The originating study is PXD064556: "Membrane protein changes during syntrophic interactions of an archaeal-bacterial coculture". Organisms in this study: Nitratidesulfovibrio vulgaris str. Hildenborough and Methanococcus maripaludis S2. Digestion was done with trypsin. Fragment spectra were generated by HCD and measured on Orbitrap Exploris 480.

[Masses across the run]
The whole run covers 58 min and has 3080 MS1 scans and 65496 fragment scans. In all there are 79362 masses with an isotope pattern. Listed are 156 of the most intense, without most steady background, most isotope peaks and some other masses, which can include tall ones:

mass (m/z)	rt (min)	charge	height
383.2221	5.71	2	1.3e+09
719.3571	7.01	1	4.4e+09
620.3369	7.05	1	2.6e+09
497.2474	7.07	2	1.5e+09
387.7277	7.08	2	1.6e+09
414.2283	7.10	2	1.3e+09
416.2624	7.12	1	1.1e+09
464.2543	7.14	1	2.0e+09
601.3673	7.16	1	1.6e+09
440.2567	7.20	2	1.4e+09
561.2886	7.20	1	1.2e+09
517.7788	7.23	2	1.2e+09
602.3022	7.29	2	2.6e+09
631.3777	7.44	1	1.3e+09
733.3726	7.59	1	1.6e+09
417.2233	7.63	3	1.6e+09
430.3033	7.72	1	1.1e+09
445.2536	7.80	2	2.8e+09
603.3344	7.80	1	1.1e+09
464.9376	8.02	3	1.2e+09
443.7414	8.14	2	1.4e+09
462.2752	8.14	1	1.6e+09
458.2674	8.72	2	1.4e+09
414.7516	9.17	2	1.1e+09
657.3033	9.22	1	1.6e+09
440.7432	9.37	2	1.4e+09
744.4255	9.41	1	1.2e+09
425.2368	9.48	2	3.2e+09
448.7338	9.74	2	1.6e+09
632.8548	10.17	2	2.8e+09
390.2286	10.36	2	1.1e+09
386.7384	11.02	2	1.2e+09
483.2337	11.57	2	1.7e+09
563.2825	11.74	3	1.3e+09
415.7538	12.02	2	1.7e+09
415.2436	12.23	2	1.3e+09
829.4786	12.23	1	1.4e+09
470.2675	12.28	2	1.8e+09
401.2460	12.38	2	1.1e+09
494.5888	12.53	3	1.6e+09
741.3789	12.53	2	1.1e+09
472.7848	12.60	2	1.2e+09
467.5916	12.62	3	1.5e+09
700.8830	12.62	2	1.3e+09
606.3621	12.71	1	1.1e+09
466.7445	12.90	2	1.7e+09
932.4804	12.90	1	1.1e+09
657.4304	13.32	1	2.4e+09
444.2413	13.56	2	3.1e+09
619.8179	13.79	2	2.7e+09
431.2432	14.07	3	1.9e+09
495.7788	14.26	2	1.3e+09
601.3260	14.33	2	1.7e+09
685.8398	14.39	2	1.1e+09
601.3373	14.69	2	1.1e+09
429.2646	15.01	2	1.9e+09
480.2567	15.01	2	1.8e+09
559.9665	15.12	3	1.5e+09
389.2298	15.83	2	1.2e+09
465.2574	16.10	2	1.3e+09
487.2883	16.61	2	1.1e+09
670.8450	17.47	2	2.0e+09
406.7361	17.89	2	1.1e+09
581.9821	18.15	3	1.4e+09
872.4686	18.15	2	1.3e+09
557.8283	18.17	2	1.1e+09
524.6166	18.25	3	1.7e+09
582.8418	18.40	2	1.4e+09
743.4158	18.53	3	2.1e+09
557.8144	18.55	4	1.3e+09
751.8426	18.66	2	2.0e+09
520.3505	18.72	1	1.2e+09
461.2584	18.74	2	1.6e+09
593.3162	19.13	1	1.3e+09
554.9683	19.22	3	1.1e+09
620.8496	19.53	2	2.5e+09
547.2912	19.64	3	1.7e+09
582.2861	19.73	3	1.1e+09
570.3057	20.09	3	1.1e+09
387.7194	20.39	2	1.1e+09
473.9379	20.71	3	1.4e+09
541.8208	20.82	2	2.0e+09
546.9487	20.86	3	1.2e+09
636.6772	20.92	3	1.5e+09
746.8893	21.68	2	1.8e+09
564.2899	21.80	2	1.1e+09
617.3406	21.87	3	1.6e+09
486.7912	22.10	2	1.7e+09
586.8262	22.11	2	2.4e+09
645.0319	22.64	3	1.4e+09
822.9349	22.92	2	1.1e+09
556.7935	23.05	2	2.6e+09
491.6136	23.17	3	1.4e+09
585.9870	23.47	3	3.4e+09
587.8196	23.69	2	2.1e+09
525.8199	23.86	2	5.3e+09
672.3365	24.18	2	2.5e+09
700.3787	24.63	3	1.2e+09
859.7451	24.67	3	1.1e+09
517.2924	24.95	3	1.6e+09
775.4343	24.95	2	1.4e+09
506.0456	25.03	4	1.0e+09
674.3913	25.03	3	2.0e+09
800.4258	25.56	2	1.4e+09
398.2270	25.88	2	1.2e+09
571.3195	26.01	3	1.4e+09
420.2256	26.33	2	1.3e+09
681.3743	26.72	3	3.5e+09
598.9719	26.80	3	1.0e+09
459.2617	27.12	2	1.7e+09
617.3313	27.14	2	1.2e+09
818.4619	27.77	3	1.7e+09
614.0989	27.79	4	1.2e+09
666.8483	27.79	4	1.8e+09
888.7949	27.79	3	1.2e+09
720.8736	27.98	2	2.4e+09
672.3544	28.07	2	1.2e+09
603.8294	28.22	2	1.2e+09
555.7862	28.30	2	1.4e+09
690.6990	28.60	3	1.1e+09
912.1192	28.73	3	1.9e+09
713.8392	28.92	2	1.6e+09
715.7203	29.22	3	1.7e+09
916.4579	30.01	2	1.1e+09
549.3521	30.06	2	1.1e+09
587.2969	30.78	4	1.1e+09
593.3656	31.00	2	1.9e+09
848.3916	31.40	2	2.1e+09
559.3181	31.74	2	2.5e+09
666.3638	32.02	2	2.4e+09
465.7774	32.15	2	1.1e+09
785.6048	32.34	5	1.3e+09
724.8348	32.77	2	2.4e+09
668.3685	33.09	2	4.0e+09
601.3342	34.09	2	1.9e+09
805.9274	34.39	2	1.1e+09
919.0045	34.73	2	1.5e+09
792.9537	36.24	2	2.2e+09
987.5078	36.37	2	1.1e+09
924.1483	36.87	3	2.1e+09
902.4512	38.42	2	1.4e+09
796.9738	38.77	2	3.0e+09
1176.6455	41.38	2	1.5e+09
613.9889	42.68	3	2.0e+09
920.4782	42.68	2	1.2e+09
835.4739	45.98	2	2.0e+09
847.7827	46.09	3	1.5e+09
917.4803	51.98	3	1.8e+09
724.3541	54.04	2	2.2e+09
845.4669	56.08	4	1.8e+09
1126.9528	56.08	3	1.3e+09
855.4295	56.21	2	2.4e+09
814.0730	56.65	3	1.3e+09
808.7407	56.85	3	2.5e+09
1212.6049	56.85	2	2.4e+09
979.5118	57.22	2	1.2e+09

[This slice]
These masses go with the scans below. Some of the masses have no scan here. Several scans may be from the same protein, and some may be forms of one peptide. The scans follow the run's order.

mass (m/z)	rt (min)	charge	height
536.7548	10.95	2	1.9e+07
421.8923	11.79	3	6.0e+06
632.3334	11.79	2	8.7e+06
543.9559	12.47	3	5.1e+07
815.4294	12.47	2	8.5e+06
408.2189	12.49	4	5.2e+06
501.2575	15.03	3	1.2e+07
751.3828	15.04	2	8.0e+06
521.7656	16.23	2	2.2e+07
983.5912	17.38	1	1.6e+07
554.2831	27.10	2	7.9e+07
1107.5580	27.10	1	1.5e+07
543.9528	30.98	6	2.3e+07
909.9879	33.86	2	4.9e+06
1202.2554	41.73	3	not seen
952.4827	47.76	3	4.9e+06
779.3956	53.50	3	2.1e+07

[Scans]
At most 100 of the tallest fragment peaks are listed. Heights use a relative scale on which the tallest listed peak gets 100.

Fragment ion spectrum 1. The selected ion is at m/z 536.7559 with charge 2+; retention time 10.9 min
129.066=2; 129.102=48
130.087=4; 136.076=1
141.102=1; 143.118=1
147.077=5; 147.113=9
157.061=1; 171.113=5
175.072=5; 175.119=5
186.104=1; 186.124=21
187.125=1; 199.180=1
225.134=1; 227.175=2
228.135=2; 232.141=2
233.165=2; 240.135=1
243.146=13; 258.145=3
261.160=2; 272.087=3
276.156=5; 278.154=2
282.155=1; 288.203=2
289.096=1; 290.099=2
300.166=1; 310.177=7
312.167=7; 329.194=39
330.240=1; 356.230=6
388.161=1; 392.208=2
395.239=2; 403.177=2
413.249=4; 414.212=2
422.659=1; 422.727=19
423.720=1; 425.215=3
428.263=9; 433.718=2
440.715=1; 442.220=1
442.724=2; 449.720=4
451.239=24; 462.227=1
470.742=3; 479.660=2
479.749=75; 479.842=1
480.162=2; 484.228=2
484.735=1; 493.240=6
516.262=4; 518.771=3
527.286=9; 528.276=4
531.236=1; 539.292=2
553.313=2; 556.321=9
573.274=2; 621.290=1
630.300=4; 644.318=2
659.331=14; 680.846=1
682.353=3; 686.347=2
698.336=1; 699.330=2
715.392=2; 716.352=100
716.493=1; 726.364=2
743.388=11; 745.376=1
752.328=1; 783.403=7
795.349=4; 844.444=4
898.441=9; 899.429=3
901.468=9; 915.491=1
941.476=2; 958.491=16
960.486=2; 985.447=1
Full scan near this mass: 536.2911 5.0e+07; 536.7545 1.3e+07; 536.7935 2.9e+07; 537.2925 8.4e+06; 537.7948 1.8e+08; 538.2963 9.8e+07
Assigned peaks: y1-18 (129.102) | y1-17 (130.087) | a2 (147.077) | y1 (147.113) | b2-18 (157.061) | b2 (175.072) | b3-18 (272.087) | y2 (278.154) | b3 (290.099) | y6(2+) (392.208) | y3 (425.215) | y7-18(2+) (440.715) | y7(2+) (449.720) | y8-18(2+) (484.228) | y8(2+) (493.240) | y4 (553.313) | y5 (682.353) | y6 (783.403) | b7 (795.349) | y7 (898.441) | y8 (985.447)
First choice: SSDTEKFMK 0.90

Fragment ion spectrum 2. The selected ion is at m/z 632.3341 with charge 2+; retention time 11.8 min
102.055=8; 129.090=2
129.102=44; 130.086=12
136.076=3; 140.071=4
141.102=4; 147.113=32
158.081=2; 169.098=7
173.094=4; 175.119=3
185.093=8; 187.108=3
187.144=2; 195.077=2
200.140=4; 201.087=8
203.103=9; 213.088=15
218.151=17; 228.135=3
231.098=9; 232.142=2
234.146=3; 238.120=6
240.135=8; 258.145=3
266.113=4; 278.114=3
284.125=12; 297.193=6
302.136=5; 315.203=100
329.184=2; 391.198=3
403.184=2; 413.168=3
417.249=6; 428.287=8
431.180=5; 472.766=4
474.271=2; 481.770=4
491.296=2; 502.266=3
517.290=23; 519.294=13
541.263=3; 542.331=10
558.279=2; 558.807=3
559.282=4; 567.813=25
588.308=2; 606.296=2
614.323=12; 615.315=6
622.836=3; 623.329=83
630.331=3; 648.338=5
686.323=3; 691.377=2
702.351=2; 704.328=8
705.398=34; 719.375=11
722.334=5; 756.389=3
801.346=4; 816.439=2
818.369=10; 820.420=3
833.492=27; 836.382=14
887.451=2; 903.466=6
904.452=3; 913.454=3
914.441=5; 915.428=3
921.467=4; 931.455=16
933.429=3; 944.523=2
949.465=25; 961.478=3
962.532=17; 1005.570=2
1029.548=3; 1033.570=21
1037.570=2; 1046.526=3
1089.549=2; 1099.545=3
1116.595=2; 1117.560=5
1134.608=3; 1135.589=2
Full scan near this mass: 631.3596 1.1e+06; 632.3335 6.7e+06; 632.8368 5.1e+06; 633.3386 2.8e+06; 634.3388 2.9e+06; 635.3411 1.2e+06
Assigned peaks: a1 (102.055) | y1-18 (129.102) | y1-17 (130.086) | imm(Y) (136.076) | PA-28 internal (141.102) | y1 (147.113) | PA internal (169.098) | TA internal (173.094) | y2-18 (200.140) | AE internal (201.087) | a2 (203.103) | b2-18 (213.088) | y2 (218.151) | NI internal (228.135) | b2 (231.098) | EK-18 internal (240.135) | EK internal (258.145) | YN internal (278.114) | b3-18 (284.125) | y3-18 (297.193) | b3 (302.136) | y3 (315.203) | AEK internal (329.184) | YNI internal (391.198) | a4 (403.184) | b4-18 (413.168) | y7(2+) (417.249) | y4 (428.287) | b4 (431.180) | y8-18(2+) (472.766) | y8(2+) (481.770) | y9(2+) (517.290) | KYNI internal (519.294) | b5-18 (541.263) | y5 (542.331) | y10-18(2+) (558.807) | y10(2+) (567.813) | p-18(2+) (623.329) | b6-18 (704.328) | y6 (705.398) | b6 (722.334) | b7-18 (818.369) | y7 (833.492) | b7 (836.382) | a8 (921.467) | b8-18 (931.455) | y8-18 (944.523) | b8 (949.465) | y8 (962.532) | y9 (1033.570) | b9 (1046.526) | b10-18 (1099.545) | b10 (1117.560) | y10 (1134.608)
First choice: ETAEKYNIPAK 0.99

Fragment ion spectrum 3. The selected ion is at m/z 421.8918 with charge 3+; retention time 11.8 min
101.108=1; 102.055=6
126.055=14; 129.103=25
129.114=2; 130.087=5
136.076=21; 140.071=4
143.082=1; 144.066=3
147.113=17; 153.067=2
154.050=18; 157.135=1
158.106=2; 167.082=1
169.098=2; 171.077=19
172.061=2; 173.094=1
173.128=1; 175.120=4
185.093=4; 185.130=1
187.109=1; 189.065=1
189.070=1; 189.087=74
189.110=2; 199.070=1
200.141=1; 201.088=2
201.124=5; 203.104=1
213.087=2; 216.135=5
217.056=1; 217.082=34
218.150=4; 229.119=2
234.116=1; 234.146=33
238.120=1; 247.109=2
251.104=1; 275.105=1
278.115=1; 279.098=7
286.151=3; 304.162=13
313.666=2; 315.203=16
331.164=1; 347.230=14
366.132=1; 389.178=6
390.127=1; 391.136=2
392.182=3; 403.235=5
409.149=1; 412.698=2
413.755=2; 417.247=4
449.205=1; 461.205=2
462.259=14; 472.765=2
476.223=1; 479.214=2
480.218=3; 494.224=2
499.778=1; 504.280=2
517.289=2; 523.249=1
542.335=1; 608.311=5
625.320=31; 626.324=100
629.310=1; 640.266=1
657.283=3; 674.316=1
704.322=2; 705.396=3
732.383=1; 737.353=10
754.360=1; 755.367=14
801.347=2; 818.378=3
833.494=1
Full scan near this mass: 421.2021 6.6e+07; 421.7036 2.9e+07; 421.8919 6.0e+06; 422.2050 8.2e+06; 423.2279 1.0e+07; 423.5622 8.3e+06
Same neutral mass as scan 2, in a different charge state and at about the same time. Shared peaks include scan 2's y1, y2, y3, y5, y6, y7, y7(2+) and y9(2+).
Assigned peaks: imm(K) (101.108) | a1 (102.055) | y1-18 (129.103) | y1-17 (130.087) | imm(Y) (136.076) | y1 (147.113) | y3(2+) (158.106) | y2-18 (200.141) | y2-17 (201.124) | a2 (203.104) | b2-18 (213.087) | y2 (218.150) | y3 (315.203) | y7(2+) (417.247) | y8-18(2+) (472.765) | y9(2+) (517.289) | y5 (542.335) | b6-18 (704.322) | y6 (705.396) | b7-18 (818.378) | y7 (833.494)
First choice: ETAEKYNIPAK 0.99
Another precursor seems to contribute: SEYDISK, 2+, precursor 421.20. Ions: b2 (217.082) | y2 (234.146) | y3 (347.230) | y4 (462.259) | y5 (625.320) | y6 (754.360)

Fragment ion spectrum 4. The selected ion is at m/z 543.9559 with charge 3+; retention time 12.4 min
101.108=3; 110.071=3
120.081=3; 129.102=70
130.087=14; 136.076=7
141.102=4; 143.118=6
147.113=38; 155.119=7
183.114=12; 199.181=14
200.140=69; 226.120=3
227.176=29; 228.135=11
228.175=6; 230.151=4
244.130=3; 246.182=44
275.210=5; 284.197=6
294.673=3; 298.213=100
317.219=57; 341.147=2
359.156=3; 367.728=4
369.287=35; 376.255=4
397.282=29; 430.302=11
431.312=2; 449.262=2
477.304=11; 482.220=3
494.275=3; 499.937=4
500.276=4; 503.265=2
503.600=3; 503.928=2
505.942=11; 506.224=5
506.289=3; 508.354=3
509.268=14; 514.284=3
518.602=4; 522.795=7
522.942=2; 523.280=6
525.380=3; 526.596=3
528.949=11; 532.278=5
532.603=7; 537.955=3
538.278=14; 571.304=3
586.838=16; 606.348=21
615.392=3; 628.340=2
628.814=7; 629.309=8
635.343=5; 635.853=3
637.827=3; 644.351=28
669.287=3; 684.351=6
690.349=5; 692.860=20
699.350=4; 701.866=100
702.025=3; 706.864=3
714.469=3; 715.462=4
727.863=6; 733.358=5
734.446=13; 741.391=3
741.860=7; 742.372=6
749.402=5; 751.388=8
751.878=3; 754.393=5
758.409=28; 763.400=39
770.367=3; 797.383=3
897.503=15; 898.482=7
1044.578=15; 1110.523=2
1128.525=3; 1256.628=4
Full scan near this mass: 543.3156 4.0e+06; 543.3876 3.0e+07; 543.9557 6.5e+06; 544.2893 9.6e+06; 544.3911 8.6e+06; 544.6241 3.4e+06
Assigned peaks: imm(K) (101.108) | imm(F) (120.081) | y1-18 (129.102) | y1-17 (130.087) | imm(Y) (136.076) | y1 (147.113) | a2 (200.140) | b2 (228.135) | y4-18(2+) (230.151) | DK internal (244.130) | y2 (275.210) | y5-18(2+) (294.673) | DDK internal (359.156) | y6(2+) (367.728) | y3 (376.255) | y7(2+) (449.262) | y4 (477.304) | y12(3+) (505.942) | DDKF internal (506.224) | y8-17(2+) (514.284) | y8(2+) (522.795) | p-18(3+) (537.955) | p-17(3+) (538.278) | y9(2+) (586.838) | y5 (606.348) | y10-18(2+) (635.343) | y10(2+) (644.351) | y11-18(2+) (692.860) | y11(2+) (701.866) | b6 (733.358) | y6 (734.446) | b12(2+) (742.372) | y12-18(2+) (749.402) | y12(2+) (758.409) | y7 (897.503) | y8 (1044.578)
First choice: NLDDKFYKETTKK 0.99

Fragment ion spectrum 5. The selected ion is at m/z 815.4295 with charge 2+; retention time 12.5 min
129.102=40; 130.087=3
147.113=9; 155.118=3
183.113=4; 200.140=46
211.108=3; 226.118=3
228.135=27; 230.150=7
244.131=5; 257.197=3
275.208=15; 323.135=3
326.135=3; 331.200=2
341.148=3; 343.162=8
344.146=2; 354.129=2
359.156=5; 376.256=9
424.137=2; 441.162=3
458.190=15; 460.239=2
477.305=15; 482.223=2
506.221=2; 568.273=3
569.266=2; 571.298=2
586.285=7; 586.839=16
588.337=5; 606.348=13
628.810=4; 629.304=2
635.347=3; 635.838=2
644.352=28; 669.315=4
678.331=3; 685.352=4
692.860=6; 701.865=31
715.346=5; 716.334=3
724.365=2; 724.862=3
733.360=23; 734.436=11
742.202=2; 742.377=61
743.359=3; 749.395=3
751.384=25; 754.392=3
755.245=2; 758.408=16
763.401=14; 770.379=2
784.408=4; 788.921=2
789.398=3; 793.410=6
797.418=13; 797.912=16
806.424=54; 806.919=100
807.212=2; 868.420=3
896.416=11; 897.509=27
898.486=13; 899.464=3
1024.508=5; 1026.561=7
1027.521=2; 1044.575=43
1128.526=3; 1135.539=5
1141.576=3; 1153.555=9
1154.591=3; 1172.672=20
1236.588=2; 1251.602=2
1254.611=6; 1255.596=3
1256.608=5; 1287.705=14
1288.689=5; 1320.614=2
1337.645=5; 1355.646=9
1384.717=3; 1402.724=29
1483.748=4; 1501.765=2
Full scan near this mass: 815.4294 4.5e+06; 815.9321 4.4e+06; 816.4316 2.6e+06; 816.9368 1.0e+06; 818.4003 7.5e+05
The same neutral mass as scan 4, at another charge and at about the same time. The peaks in common include scan 4's y5, y6, y7, y8, y9(2+), y10(2+), y11(2+) and y12(2+).
Assigned peaks: y1-18 (129.102) | y1-17 (130.087) | y1 (147.113) | a2 (200.140) | b2-17 (211.108) | b2 (228.135) | TK internal (230.150) | DK internal (244.131) | y2-18 (257.197) | y2 (275.208) | b3-17 (326.135) | TTK internal (331.200) | b3 (343.162) | LDD internal (344.146) | DDK internal (359.156) | y3 (376.256) | b4-17 (441.162) | b4 (458.190) | KETT internal (460.239) | y4 (477.305) | b5-18 (568.273) | b5 (586.285) | y9(2+) (586.839) | y5-18 (588.337) | y5 (606.348) | y10-18(2+) (635.347) | y10-17(2+) (635.838) | y10(2+) (644.352) | b11(2+) (678.331) | y11-18(2+) (692.860) | y11(2+) (701.865) | b6-18 (715.346) | b6 (733.360) | y6 (734.436) | b12(2+) (742.377) | y12(2+) (758.408) | p-18(2+) (806.424) | p-17(2+) (806.919) | a7 (868.420) | b7 (896.416) | y7 (897.509) | b8 (1024.508) | y8-18 (1026.561) | y8 (1044.575) | b9-18 (1135.539) | b9 (1153.555) | y9 (1172.672) | b10-18 (1236.588) | b10 (1254.611) | y10 (1287.705) | b11-18 (1337.645) | b11 (1355.646) | y11-18 (1384.717) | y11 (1402.724) | b12 (1483.748)
First choice: NLDDKFYKETTKK 0.99

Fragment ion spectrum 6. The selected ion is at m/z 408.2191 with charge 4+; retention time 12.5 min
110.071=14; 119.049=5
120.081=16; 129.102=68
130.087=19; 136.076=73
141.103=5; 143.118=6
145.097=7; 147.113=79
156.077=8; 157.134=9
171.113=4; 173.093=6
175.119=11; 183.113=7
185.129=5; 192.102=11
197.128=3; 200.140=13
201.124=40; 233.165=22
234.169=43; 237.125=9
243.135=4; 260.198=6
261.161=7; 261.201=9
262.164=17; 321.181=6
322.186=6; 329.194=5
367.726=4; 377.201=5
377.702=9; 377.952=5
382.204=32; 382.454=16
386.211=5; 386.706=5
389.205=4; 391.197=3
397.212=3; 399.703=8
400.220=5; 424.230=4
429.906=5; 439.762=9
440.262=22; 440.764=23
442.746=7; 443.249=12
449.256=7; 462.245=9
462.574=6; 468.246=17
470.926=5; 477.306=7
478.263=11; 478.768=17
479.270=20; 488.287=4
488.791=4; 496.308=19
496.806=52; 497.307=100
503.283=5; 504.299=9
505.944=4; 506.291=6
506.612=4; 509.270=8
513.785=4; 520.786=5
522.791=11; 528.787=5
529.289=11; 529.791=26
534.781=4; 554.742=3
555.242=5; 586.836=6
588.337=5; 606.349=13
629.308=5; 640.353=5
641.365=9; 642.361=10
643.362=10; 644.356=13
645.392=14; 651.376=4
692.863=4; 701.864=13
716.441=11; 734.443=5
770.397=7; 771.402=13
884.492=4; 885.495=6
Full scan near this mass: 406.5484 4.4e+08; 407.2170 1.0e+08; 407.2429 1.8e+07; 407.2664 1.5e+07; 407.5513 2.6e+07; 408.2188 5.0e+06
The same neutral mass as scan 4, in a different charge state and at about the same time. Recurring here: scan 4's y6, y6(2+), y7(2+), y8(2+), y9(2+), y10(2+), y11(2+) and y12(3+).
Assigned peaks: imm(F) (120.081) | y1-18 (129.102) | y1-17 (130.087) | imm(Y) (136.076) | y1 (147.113) | a2 (200.140) | y6(2+) (367.726) | DKF internal (391.197) | y10(3+) (429.906) | y7(2+) (449.256) | y11(3+) (468.246) | y4 (477.306) | y12(3+) (505.944) | y8-18(2+) (513.785) | y8(2+) (522.791) | y9(2+) (586.836) | y5-18 (588.337) | y5 (606.349) | y10(2+) (644.356) | y11-18(2+) (692.863) | y11(2+) (701.864) | y6-18 (716.441) | y6 (734.443)
First choice: NLDDKFYKETTKK 0.99

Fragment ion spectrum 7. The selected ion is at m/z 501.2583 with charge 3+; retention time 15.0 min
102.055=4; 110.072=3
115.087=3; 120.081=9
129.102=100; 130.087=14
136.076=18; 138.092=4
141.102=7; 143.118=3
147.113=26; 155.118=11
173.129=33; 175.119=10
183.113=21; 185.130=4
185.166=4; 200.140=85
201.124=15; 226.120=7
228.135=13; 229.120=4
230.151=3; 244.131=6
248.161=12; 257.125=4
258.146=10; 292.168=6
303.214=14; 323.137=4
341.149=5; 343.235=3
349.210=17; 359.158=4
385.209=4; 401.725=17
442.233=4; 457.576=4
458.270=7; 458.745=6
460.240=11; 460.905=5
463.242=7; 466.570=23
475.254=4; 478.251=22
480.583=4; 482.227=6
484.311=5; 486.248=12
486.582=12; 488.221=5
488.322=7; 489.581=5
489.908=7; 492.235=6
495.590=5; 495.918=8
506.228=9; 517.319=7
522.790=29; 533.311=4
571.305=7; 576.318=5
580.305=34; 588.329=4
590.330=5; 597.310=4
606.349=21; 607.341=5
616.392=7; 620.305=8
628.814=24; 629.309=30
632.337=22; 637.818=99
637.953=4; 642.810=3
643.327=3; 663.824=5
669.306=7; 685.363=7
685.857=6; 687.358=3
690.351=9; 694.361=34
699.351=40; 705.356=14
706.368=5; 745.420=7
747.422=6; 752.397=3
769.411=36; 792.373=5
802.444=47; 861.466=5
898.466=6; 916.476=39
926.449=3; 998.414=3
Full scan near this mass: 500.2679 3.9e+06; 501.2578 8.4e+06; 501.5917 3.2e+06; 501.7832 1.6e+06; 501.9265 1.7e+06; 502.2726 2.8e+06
Relative to scan 5, the neutral mass is about 128.09 Da lighter. The peaks in common include that scan's b2 and y1. Shifted by that mass: that scan's y3 to 248.161 (y2 here), y4 to 349.210 (y3 here), y5 to 478.251 (y4 here), y6 to 606.349 (y5 here), y7 to 769.411 (y6 here).
Assigned peaks: imm(E) (102.055) | imm(F) (120.081) | y1-18 (129.102) | y1-17 (130.087) | imm(Y) (136.076) | y1 (147.113) | a2 (200.140) | b2 (228.135) | LD internal (229.120) | y2-18 (230.151) | DK internal (244.131) | y2 (248.161) | YK internal (292.168) | y3 (349.210) | DDK internal (359.158) | y6(2+) (385.209) | y7(2+) (458.745) | y4-18 (460.240) | y11(3+) (463.242) | y4 (478.251) | DDKF internal (506.228) | y8(2+) (522.790) | y9-18(2+) (571.305) | y9(2+) (580.305) | y5 (606.349) | y10-18(2+) (628.814) | y10-17(2+) (629.309) | y10(2+) (637.818) | y11-18(2+) (685.363) | y11(2+) (694.361) | y6 (769.411) | y7-18 (898.466) | y7 (916.476)
First choice: NLDDKFYKETTK 0.99
Another precursor seems to contribute: SLGIDVDKR, 2+, precursor 501.78. Ions: y1 (175.119) | b2 (201.124) | b3 (258.146) | y2 (303.214) | y5 (632.337) | y6 (745.420) | y7 (802.444)

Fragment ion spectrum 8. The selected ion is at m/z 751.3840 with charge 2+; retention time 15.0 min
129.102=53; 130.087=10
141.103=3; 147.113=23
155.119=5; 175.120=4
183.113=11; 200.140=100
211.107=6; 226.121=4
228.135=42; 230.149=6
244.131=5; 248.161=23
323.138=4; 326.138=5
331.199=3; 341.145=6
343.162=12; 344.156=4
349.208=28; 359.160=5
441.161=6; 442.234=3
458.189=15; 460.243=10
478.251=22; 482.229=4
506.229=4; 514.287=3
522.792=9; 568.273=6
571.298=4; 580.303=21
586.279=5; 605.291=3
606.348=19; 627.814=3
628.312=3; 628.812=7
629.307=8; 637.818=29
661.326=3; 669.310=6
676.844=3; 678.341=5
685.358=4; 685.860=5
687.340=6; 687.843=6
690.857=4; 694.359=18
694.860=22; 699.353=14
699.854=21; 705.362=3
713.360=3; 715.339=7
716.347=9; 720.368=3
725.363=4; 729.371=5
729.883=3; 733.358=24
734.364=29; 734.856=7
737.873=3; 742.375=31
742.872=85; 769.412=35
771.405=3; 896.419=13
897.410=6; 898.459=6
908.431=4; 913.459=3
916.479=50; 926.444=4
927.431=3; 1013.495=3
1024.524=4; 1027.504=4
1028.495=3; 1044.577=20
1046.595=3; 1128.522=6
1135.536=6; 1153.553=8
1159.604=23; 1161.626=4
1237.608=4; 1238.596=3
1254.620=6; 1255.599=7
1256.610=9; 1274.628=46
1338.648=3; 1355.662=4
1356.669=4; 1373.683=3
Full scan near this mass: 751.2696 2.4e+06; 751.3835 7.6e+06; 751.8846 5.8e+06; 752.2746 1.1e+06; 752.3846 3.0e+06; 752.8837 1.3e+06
Same neutral mass as scan 7, in a different charge state and at about the same time. The peaks in common include that scan's y4, y5, y6, y7, y8(2+), y9(2+), y10(2+) and y11(2+).
Assigned peaks: y1-18 (129.102) | y1-17 (130.087) | y1 (147.113) | a2 (200.140) | b2-17 (211.107) | b2 (228.135) | y2-18 (230.149) | DK internal (244.131) | y2 (248.161) | b3-17 (326.138) | y3-18 (331.199) | b3 (343.162) | y3 (349.208) | DDK internal (359.160) | b4-17 (441.161) | b4 (458.189) | y4-18 (460.243) | y4 (478.251) | DDKF internal (506.229) | y8(2+) (522.792) | b5-18 (568.273) | y9-18(2+) (571.298) | y9(2+) (580.303) | b5 (586.279) | y5 (606.348) | b10(2+) (627.814) | b10(2+)+i (628.312) | y10-18(2+) (628.812) | y10-17(2+) (629.307) | y10(2+) (637.818) | y11-18(2+) (685.358) | y11-18(2+)+i (685.860) | y11(2+) (694.359) | y11(2+)+i (694.860) | a6 (705.362) | b6-18 (715.339) | b6 (733.358) | p-18(2+) (742.375) | p-17(2+) (742.872) | y6 (769.412) | b7 (896.419) | y7-18 (898.459) | y7 (916.479) | b8 (1024.524) | y8 (1044.577) | b9-18 (1135.536) | b9 (1153.553) | y9 (1159.604) | b10 (1254.620) | y10-18 (1256.610) | y10 (1274.628) | b11 (1355.662) | b11+i (1356.669)
First choice: NLDDKFYKETTK 0.99

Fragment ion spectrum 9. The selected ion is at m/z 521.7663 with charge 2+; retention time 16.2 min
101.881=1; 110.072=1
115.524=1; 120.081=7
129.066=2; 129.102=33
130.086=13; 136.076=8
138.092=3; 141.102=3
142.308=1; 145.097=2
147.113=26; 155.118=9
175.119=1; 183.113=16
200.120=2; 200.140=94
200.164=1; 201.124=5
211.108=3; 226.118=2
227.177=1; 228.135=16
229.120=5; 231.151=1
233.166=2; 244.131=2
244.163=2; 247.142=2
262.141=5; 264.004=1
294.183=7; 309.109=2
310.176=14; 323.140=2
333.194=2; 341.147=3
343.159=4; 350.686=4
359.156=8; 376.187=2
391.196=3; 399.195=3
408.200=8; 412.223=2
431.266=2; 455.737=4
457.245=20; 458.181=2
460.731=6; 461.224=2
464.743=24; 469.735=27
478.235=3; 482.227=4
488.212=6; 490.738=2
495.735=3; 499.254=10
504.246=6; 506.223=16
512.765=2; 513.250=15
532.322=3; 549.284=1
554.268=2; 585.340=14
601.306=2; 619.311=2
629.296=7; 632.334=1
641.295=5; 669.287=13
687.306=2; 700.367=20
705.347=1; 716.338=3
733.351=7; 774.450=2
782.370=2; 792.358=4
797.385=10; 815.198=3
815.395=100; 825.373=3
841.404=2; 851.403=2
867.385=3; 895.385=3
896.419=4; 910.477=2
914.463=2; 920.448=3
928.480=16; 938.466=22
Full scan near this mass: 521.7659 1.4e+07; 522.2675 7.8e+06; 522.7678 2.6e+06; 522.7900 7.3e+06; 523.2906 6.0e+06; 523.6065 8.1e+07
Against scan 7, this peptide measures about 459.24 Da lighter. The peaks in common include that scan's b2 and y1. Shifted by that mass, divided by the ion's charge: scan 7's y6 to 310.176 (y2 here), y7 to 457.245 (y3 here), y9(2+) to 350.686 (y5(2+) here), y10(2+) to 408.200 (y6(2+) here), y11(2+) to 464.743 (y7(2+) here).
Assigned peaks: imm(F) (120.081) | y1-18 (129.102) | y1-17 (130.086) | imm(Y) (136.076) | y1 (147.113) | a2 (200.140) | LD-28 internal (201.124) | b2-17 (211.108) | b2 (228.135) | LD internal (229.120) | DK internal (244.131) | y2 (310.176) | b3 (343.159) | y5(2+) (350.686) | DDK internal (359.156) | DKF internal (391.196) | y6-18(2+) (399.195) | y6(2+) (408.200) | y7-18(2+) (455.737) | y3 (457.245) | y7(2+) (464.743) | DDKF internal (506.223) | p-17(2+) (513.250) | y4 (585.340) | y5 (700.367) | b6 (733.351) | y6-18 (797.385) | y6 (815.395) | b7 (896.419) | y7-18 (910.477) | y7 (928.480)
First choice: NLDDKFYK 0.99

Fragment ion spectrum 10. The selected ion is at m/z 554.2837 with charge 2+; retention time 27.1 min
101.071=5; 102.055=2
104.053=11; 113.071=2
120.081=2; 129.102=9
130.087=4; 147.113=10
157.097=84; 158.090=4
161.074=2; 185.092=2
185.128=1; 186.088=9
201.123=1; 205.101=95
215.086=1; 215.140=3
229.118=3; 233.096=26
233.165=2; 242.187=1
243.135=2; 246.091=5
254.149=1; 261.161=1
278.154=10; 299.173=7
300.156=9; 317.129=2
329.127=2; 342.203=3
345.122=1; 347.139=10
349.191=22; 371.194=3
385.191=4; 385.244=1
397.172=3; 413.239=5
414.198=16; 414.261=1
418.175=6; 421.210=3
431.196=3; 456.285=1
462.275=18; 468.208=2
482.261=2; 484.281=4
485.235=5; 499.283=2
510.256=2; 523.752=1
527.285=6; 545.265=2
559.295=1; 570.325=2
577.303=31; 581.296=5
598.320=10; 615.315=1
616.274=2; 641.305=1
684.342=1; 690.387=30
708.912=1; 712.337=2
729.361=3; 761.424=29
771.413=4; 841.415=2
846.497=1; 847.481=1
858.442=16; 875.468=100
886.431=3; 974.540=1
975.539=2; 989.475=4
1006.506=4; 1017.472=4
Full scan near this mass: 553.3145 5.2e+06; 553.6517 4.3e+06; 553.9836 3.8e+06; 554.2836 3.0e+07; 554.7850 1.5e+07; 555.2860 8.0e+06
Assigned peaks: imm(M) (104.053) | y1-18 (129.102) | y1-17 (130.087) | y1 (147.113) | AI internal (185.128) | NA internal (186.088) | ID-28 internal (201.123) | a2 (205.101) | b2-18 (215.086) | ID internal (229.118) | b2 (233.096) | MN internal (246.091) | y2 (278.154) | NAI internal (299.173) | AID internal (300.156) | MNA internal (317.129) | b3-18 (329.127) | IDI internal (342.203) | b3 (347.139) | y3 (349.191) | AIDI internal (413.239) | NAID internal (414.198) | b4 (418.175) | DIAM internal (431.196) | y4 (462.275) | y5-18 (559.295) | y5 (577.303) | y6 (690.387) | y7 (761.424) | y8-17 (858.442) | y8 (875.468) | y9-17 (989.475) | y9 (1006.506)
First choice: TMNAIDIAMK 0.99

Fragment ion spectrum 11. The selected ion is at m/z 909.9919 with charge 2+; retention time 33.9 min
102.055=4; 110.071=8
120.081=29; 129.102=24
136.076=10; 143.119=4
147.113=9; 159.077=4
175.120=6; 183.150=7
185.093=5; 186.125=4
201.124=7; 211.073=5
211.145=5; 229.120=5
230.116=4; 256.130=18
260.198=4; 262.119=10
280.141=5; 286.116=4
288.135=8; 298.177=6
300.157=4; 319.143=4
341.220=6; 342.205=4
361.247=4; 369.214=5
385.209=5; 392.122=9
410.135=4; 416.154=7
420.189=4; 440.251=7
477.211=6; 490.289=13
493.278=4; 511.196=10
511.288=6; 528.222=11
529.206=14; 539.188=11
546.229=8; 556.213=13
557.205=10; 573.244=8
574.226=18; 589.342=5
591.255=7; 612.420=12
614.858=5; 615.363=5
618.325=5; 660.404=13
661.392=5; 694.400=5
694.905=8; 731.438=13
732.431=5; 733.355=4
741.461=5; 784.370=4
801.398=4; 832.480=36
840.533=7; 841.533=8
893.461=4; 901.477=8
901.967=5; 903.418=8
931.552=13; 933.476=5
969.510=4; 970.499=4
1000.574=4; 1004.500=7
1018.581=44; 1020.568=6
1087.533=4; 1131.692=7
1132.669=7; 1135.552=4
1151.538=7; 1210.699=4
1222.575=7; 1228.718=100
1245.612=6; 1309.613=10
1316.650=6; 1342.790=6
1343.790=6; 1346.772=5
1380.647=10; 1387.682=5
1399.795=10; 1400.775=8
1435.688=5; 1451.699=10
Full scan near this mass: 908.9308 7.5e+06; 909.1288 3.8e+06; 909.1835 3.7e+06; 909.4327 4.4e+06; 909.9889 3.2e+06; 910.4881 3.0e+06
Assigned peaks: imm(E) (102.055) | imm(F) (120.081) | y1-18 (129.102) | y1 (147.113) | b2 (159.077) | PI-28 internal (183.150) | IS internal (201.124) | PI internal (211.145) | TAG internal (230.116) | y2 (260.198) | FN internal (262.119) | NGN internal (286.116) | b3-18 (288.135) | PIS internal (298.177) | GIE internal (300.157) | FNG internal (319.143) | y3 (361.247) | b4 (420.189) | b5 (477.211) | y4 (490.289) | b6-18 (573.244) | b6-17 (574.226) | b6 (591.255) | y12(2+) (614.858) | y12(2+)+i (615.363) | y6 (660.404) | y7 (731.438) | b8-17 (784.370) | b8 (801.398) | y8 (832.480) | p-17(2+) (901.477) | y9 (931.552) | y10-18 (1000.574) | y10 (1018.581) | y12-18 (1210.699) | y12 (1228.718) | y14 (1399.795)
First choice: GTFNGNPISVTAGIETLK 0.99

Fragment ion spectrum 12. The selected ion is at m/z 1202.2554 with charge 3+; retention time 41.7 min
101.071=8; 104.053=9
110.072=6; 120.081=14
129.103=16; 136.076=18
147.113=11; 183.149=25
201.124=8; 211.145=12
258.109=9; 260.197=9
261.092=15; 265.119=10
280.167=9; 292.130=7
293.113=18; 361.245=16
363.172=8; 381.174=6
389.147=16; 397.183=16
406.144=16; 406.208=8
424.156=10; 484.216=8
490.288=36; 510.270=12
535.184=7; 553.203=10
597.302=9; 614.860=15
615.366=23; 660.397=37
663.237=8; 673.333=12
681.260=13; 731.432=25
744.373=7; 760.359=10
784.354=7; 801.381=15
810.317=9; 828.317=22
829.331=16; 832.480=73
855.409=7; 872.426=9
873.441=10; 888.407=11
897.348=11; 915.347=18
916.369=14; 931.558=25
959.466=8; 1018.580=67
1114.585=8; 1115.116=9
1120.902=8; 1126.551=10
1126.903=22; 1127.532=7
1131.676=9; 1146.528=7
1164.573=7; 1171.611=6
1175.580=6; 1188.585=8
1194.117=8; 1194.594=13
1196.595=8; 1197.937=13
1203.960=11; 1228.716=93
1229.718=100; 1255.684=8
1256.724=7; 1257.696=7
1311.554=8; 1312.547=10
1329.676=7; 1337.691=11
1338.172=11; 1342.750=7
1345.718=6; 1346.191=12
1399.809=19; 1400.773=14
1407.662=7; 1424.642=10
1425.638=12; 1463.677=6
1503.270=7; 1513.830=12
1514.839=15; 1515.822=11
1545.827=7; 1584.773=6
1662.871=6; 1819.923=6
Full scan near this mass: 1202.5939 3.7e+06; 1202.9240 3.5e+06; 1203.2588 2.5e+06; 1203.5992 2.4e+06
Relative to scan 11, this peptide measures about 1785.78 Da heavier. Shared peaks include that scan's y4, y6, y7, y8, y9, y10, y12 and y12(2+).
Assigned peaks: imm(Q) (101.071) | imm(M) (104.053) | imm(F) (120.081) | y1-18 (129.103) | imm(Y) (136.076) | y1 (147.113) | PI-28 internal (183.149) | IS internal (201.124) | PI internal (211.145) | EQ internal (258.109) | y2 (260.197) | ME internal (261.092) | a2 (265.119) | YQ internal (292.130) | b2 (293.113) | y3 (361.245) | MEQ internal (389.147) | PNGQ internal (397.183) | b3-18 (406.144) | b3 (424.156) | y4 (490.288) | PNGQI internal (510.270) | b4-18 (535.184) | b4 (553.203) | y12(2+) (614.860) | y6 (660.397) | b5-18 (663.237) | PNGQIY internal (673.333) | b5 (681.260) | y7 (731.432) | b6-18 (810.317) | b6 (828.317) | y8 (832.480) | b7-18 (897.348) | b7 (915.347) | y9 (931.558) | y10 (1018.580) | y11 (1131.676) | p-17(3+) (1196.595) | y12 (1228.716) | y12+i (1229.718) | b11 (1311.554) | b11+i (1312.547) | y13 (1342.750) | y26(2+) (1345.718) | b12 (1424.642) | b12+i (1425.638) | y15 (1513.830) | y15+i (1514.839)
First choice: EYMEQFSPNGQIYQAGTFNGNPISVTAGIETLK 0.99

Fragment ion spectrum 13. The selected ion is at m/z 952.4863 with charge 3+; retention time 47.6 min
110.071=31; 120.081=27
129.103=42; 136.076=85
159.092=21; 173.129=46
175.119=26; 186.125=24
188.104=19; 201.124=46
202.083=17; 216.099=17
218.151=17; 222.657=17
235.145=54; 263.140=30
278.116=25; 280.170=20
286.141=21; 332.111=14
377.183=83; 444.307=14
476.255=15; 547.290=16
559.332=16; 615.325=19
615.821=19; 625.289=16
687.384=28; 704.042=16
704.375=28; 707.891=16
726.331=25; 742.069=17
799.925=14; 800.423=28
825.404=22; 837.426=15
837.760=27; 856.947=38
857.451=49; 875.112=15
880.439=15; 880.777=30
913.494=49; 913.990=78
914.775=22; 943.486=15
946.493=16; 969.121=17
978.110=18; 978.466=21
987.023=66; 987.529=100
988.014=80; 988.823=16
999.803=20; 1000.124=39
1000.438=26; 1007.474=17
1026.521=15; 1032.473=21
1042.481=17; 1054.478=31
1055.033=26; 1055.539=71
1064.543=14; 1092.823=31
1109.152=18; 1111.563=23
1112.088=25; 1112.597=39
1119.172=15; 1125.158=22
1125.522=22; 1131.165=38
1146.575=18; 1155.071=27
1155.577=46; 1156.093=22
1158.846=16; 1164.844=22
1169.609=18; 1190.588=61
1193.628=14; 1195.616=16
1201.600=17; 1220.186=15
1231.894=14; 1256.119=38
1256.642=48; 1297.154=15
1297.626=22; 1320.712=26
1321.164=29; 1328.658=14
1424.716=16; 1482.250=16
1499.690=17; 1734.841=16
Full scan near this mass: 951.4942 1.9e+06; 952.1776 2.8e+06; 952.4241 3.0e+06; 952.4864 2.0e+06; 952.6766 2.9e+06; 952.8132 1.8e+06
Assigned peaks: imm(F) (120.081) | y1-18 (129.103) | imm(Y) (136.076) | y2-17 (201.124) | y2 (218.151) | a2 (235.145) | b2 (263.140) | b3 (377.183) | b4 (476.255) | b5 (547.290) | y5 (625.289) | y6 (726.331) | y7 (825.404) | p-18(3+) (946.493) | y17(2+) (1055.033) | y18(2+) (1111.563) | y19-17(2+) (1146.575) | y19(2+) (1155.071) | y19(2+)+i (1155.577) | y20(2+) (1190.588) | y10 (1195.616) | y22(2+) (1297.154) | y12 (1424.716) | y14 (1734.841)
First choice: VYNVASIFQVYFNDKEIVTYEDAK 0.90

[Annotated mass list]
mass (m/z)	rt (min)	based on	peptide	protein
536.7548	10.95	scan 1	SSDTEKFMK	hemL
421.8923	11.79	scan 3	ETAEKYNIPAK	hemL
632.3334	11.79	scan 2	ETAEKYNIPAK	hemL
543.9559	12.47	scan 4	NLDDKFYKETTKK	hemL
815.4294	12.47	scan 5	NLDDKFYKETTKK	hemL
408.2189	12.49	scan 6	NLDDKFYKETTKK	hemL
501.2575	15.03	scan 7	NLDDKFYKETTK	hemL
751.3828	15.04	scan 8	NLDDKFYKETTK	hemL
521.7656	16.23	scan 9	NLDDKFYK	hemL
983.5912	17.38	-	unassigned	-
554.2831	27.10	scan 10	TMNAIDIAMK	hemL
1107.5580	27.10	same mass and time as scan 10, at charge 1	TMNAIDIAMK	hemL
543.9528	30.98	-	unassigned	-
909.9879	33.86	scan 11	GTFNGNPISVTAGIETLK	hemL
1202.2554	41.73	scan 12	EYMEQFSPNGQIYQAGTFNGNPISVTAGIETLK	hemL
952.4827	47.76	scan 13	VYNVASIFQVYFNDKEIVTYEDAK	hemL
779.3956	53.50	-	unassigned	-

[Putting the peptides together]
- Scans 1, 2, 3, 4, 5, 6, 7, 8, 9, 10, 11, 12 and 13: 9 peptides of Glutamate-1-semialdehyde 2,1-aminomutase (hemL, Q6M0P5). These scans cover residues 284-329, 339-382 and 416-425 of its 427 residues.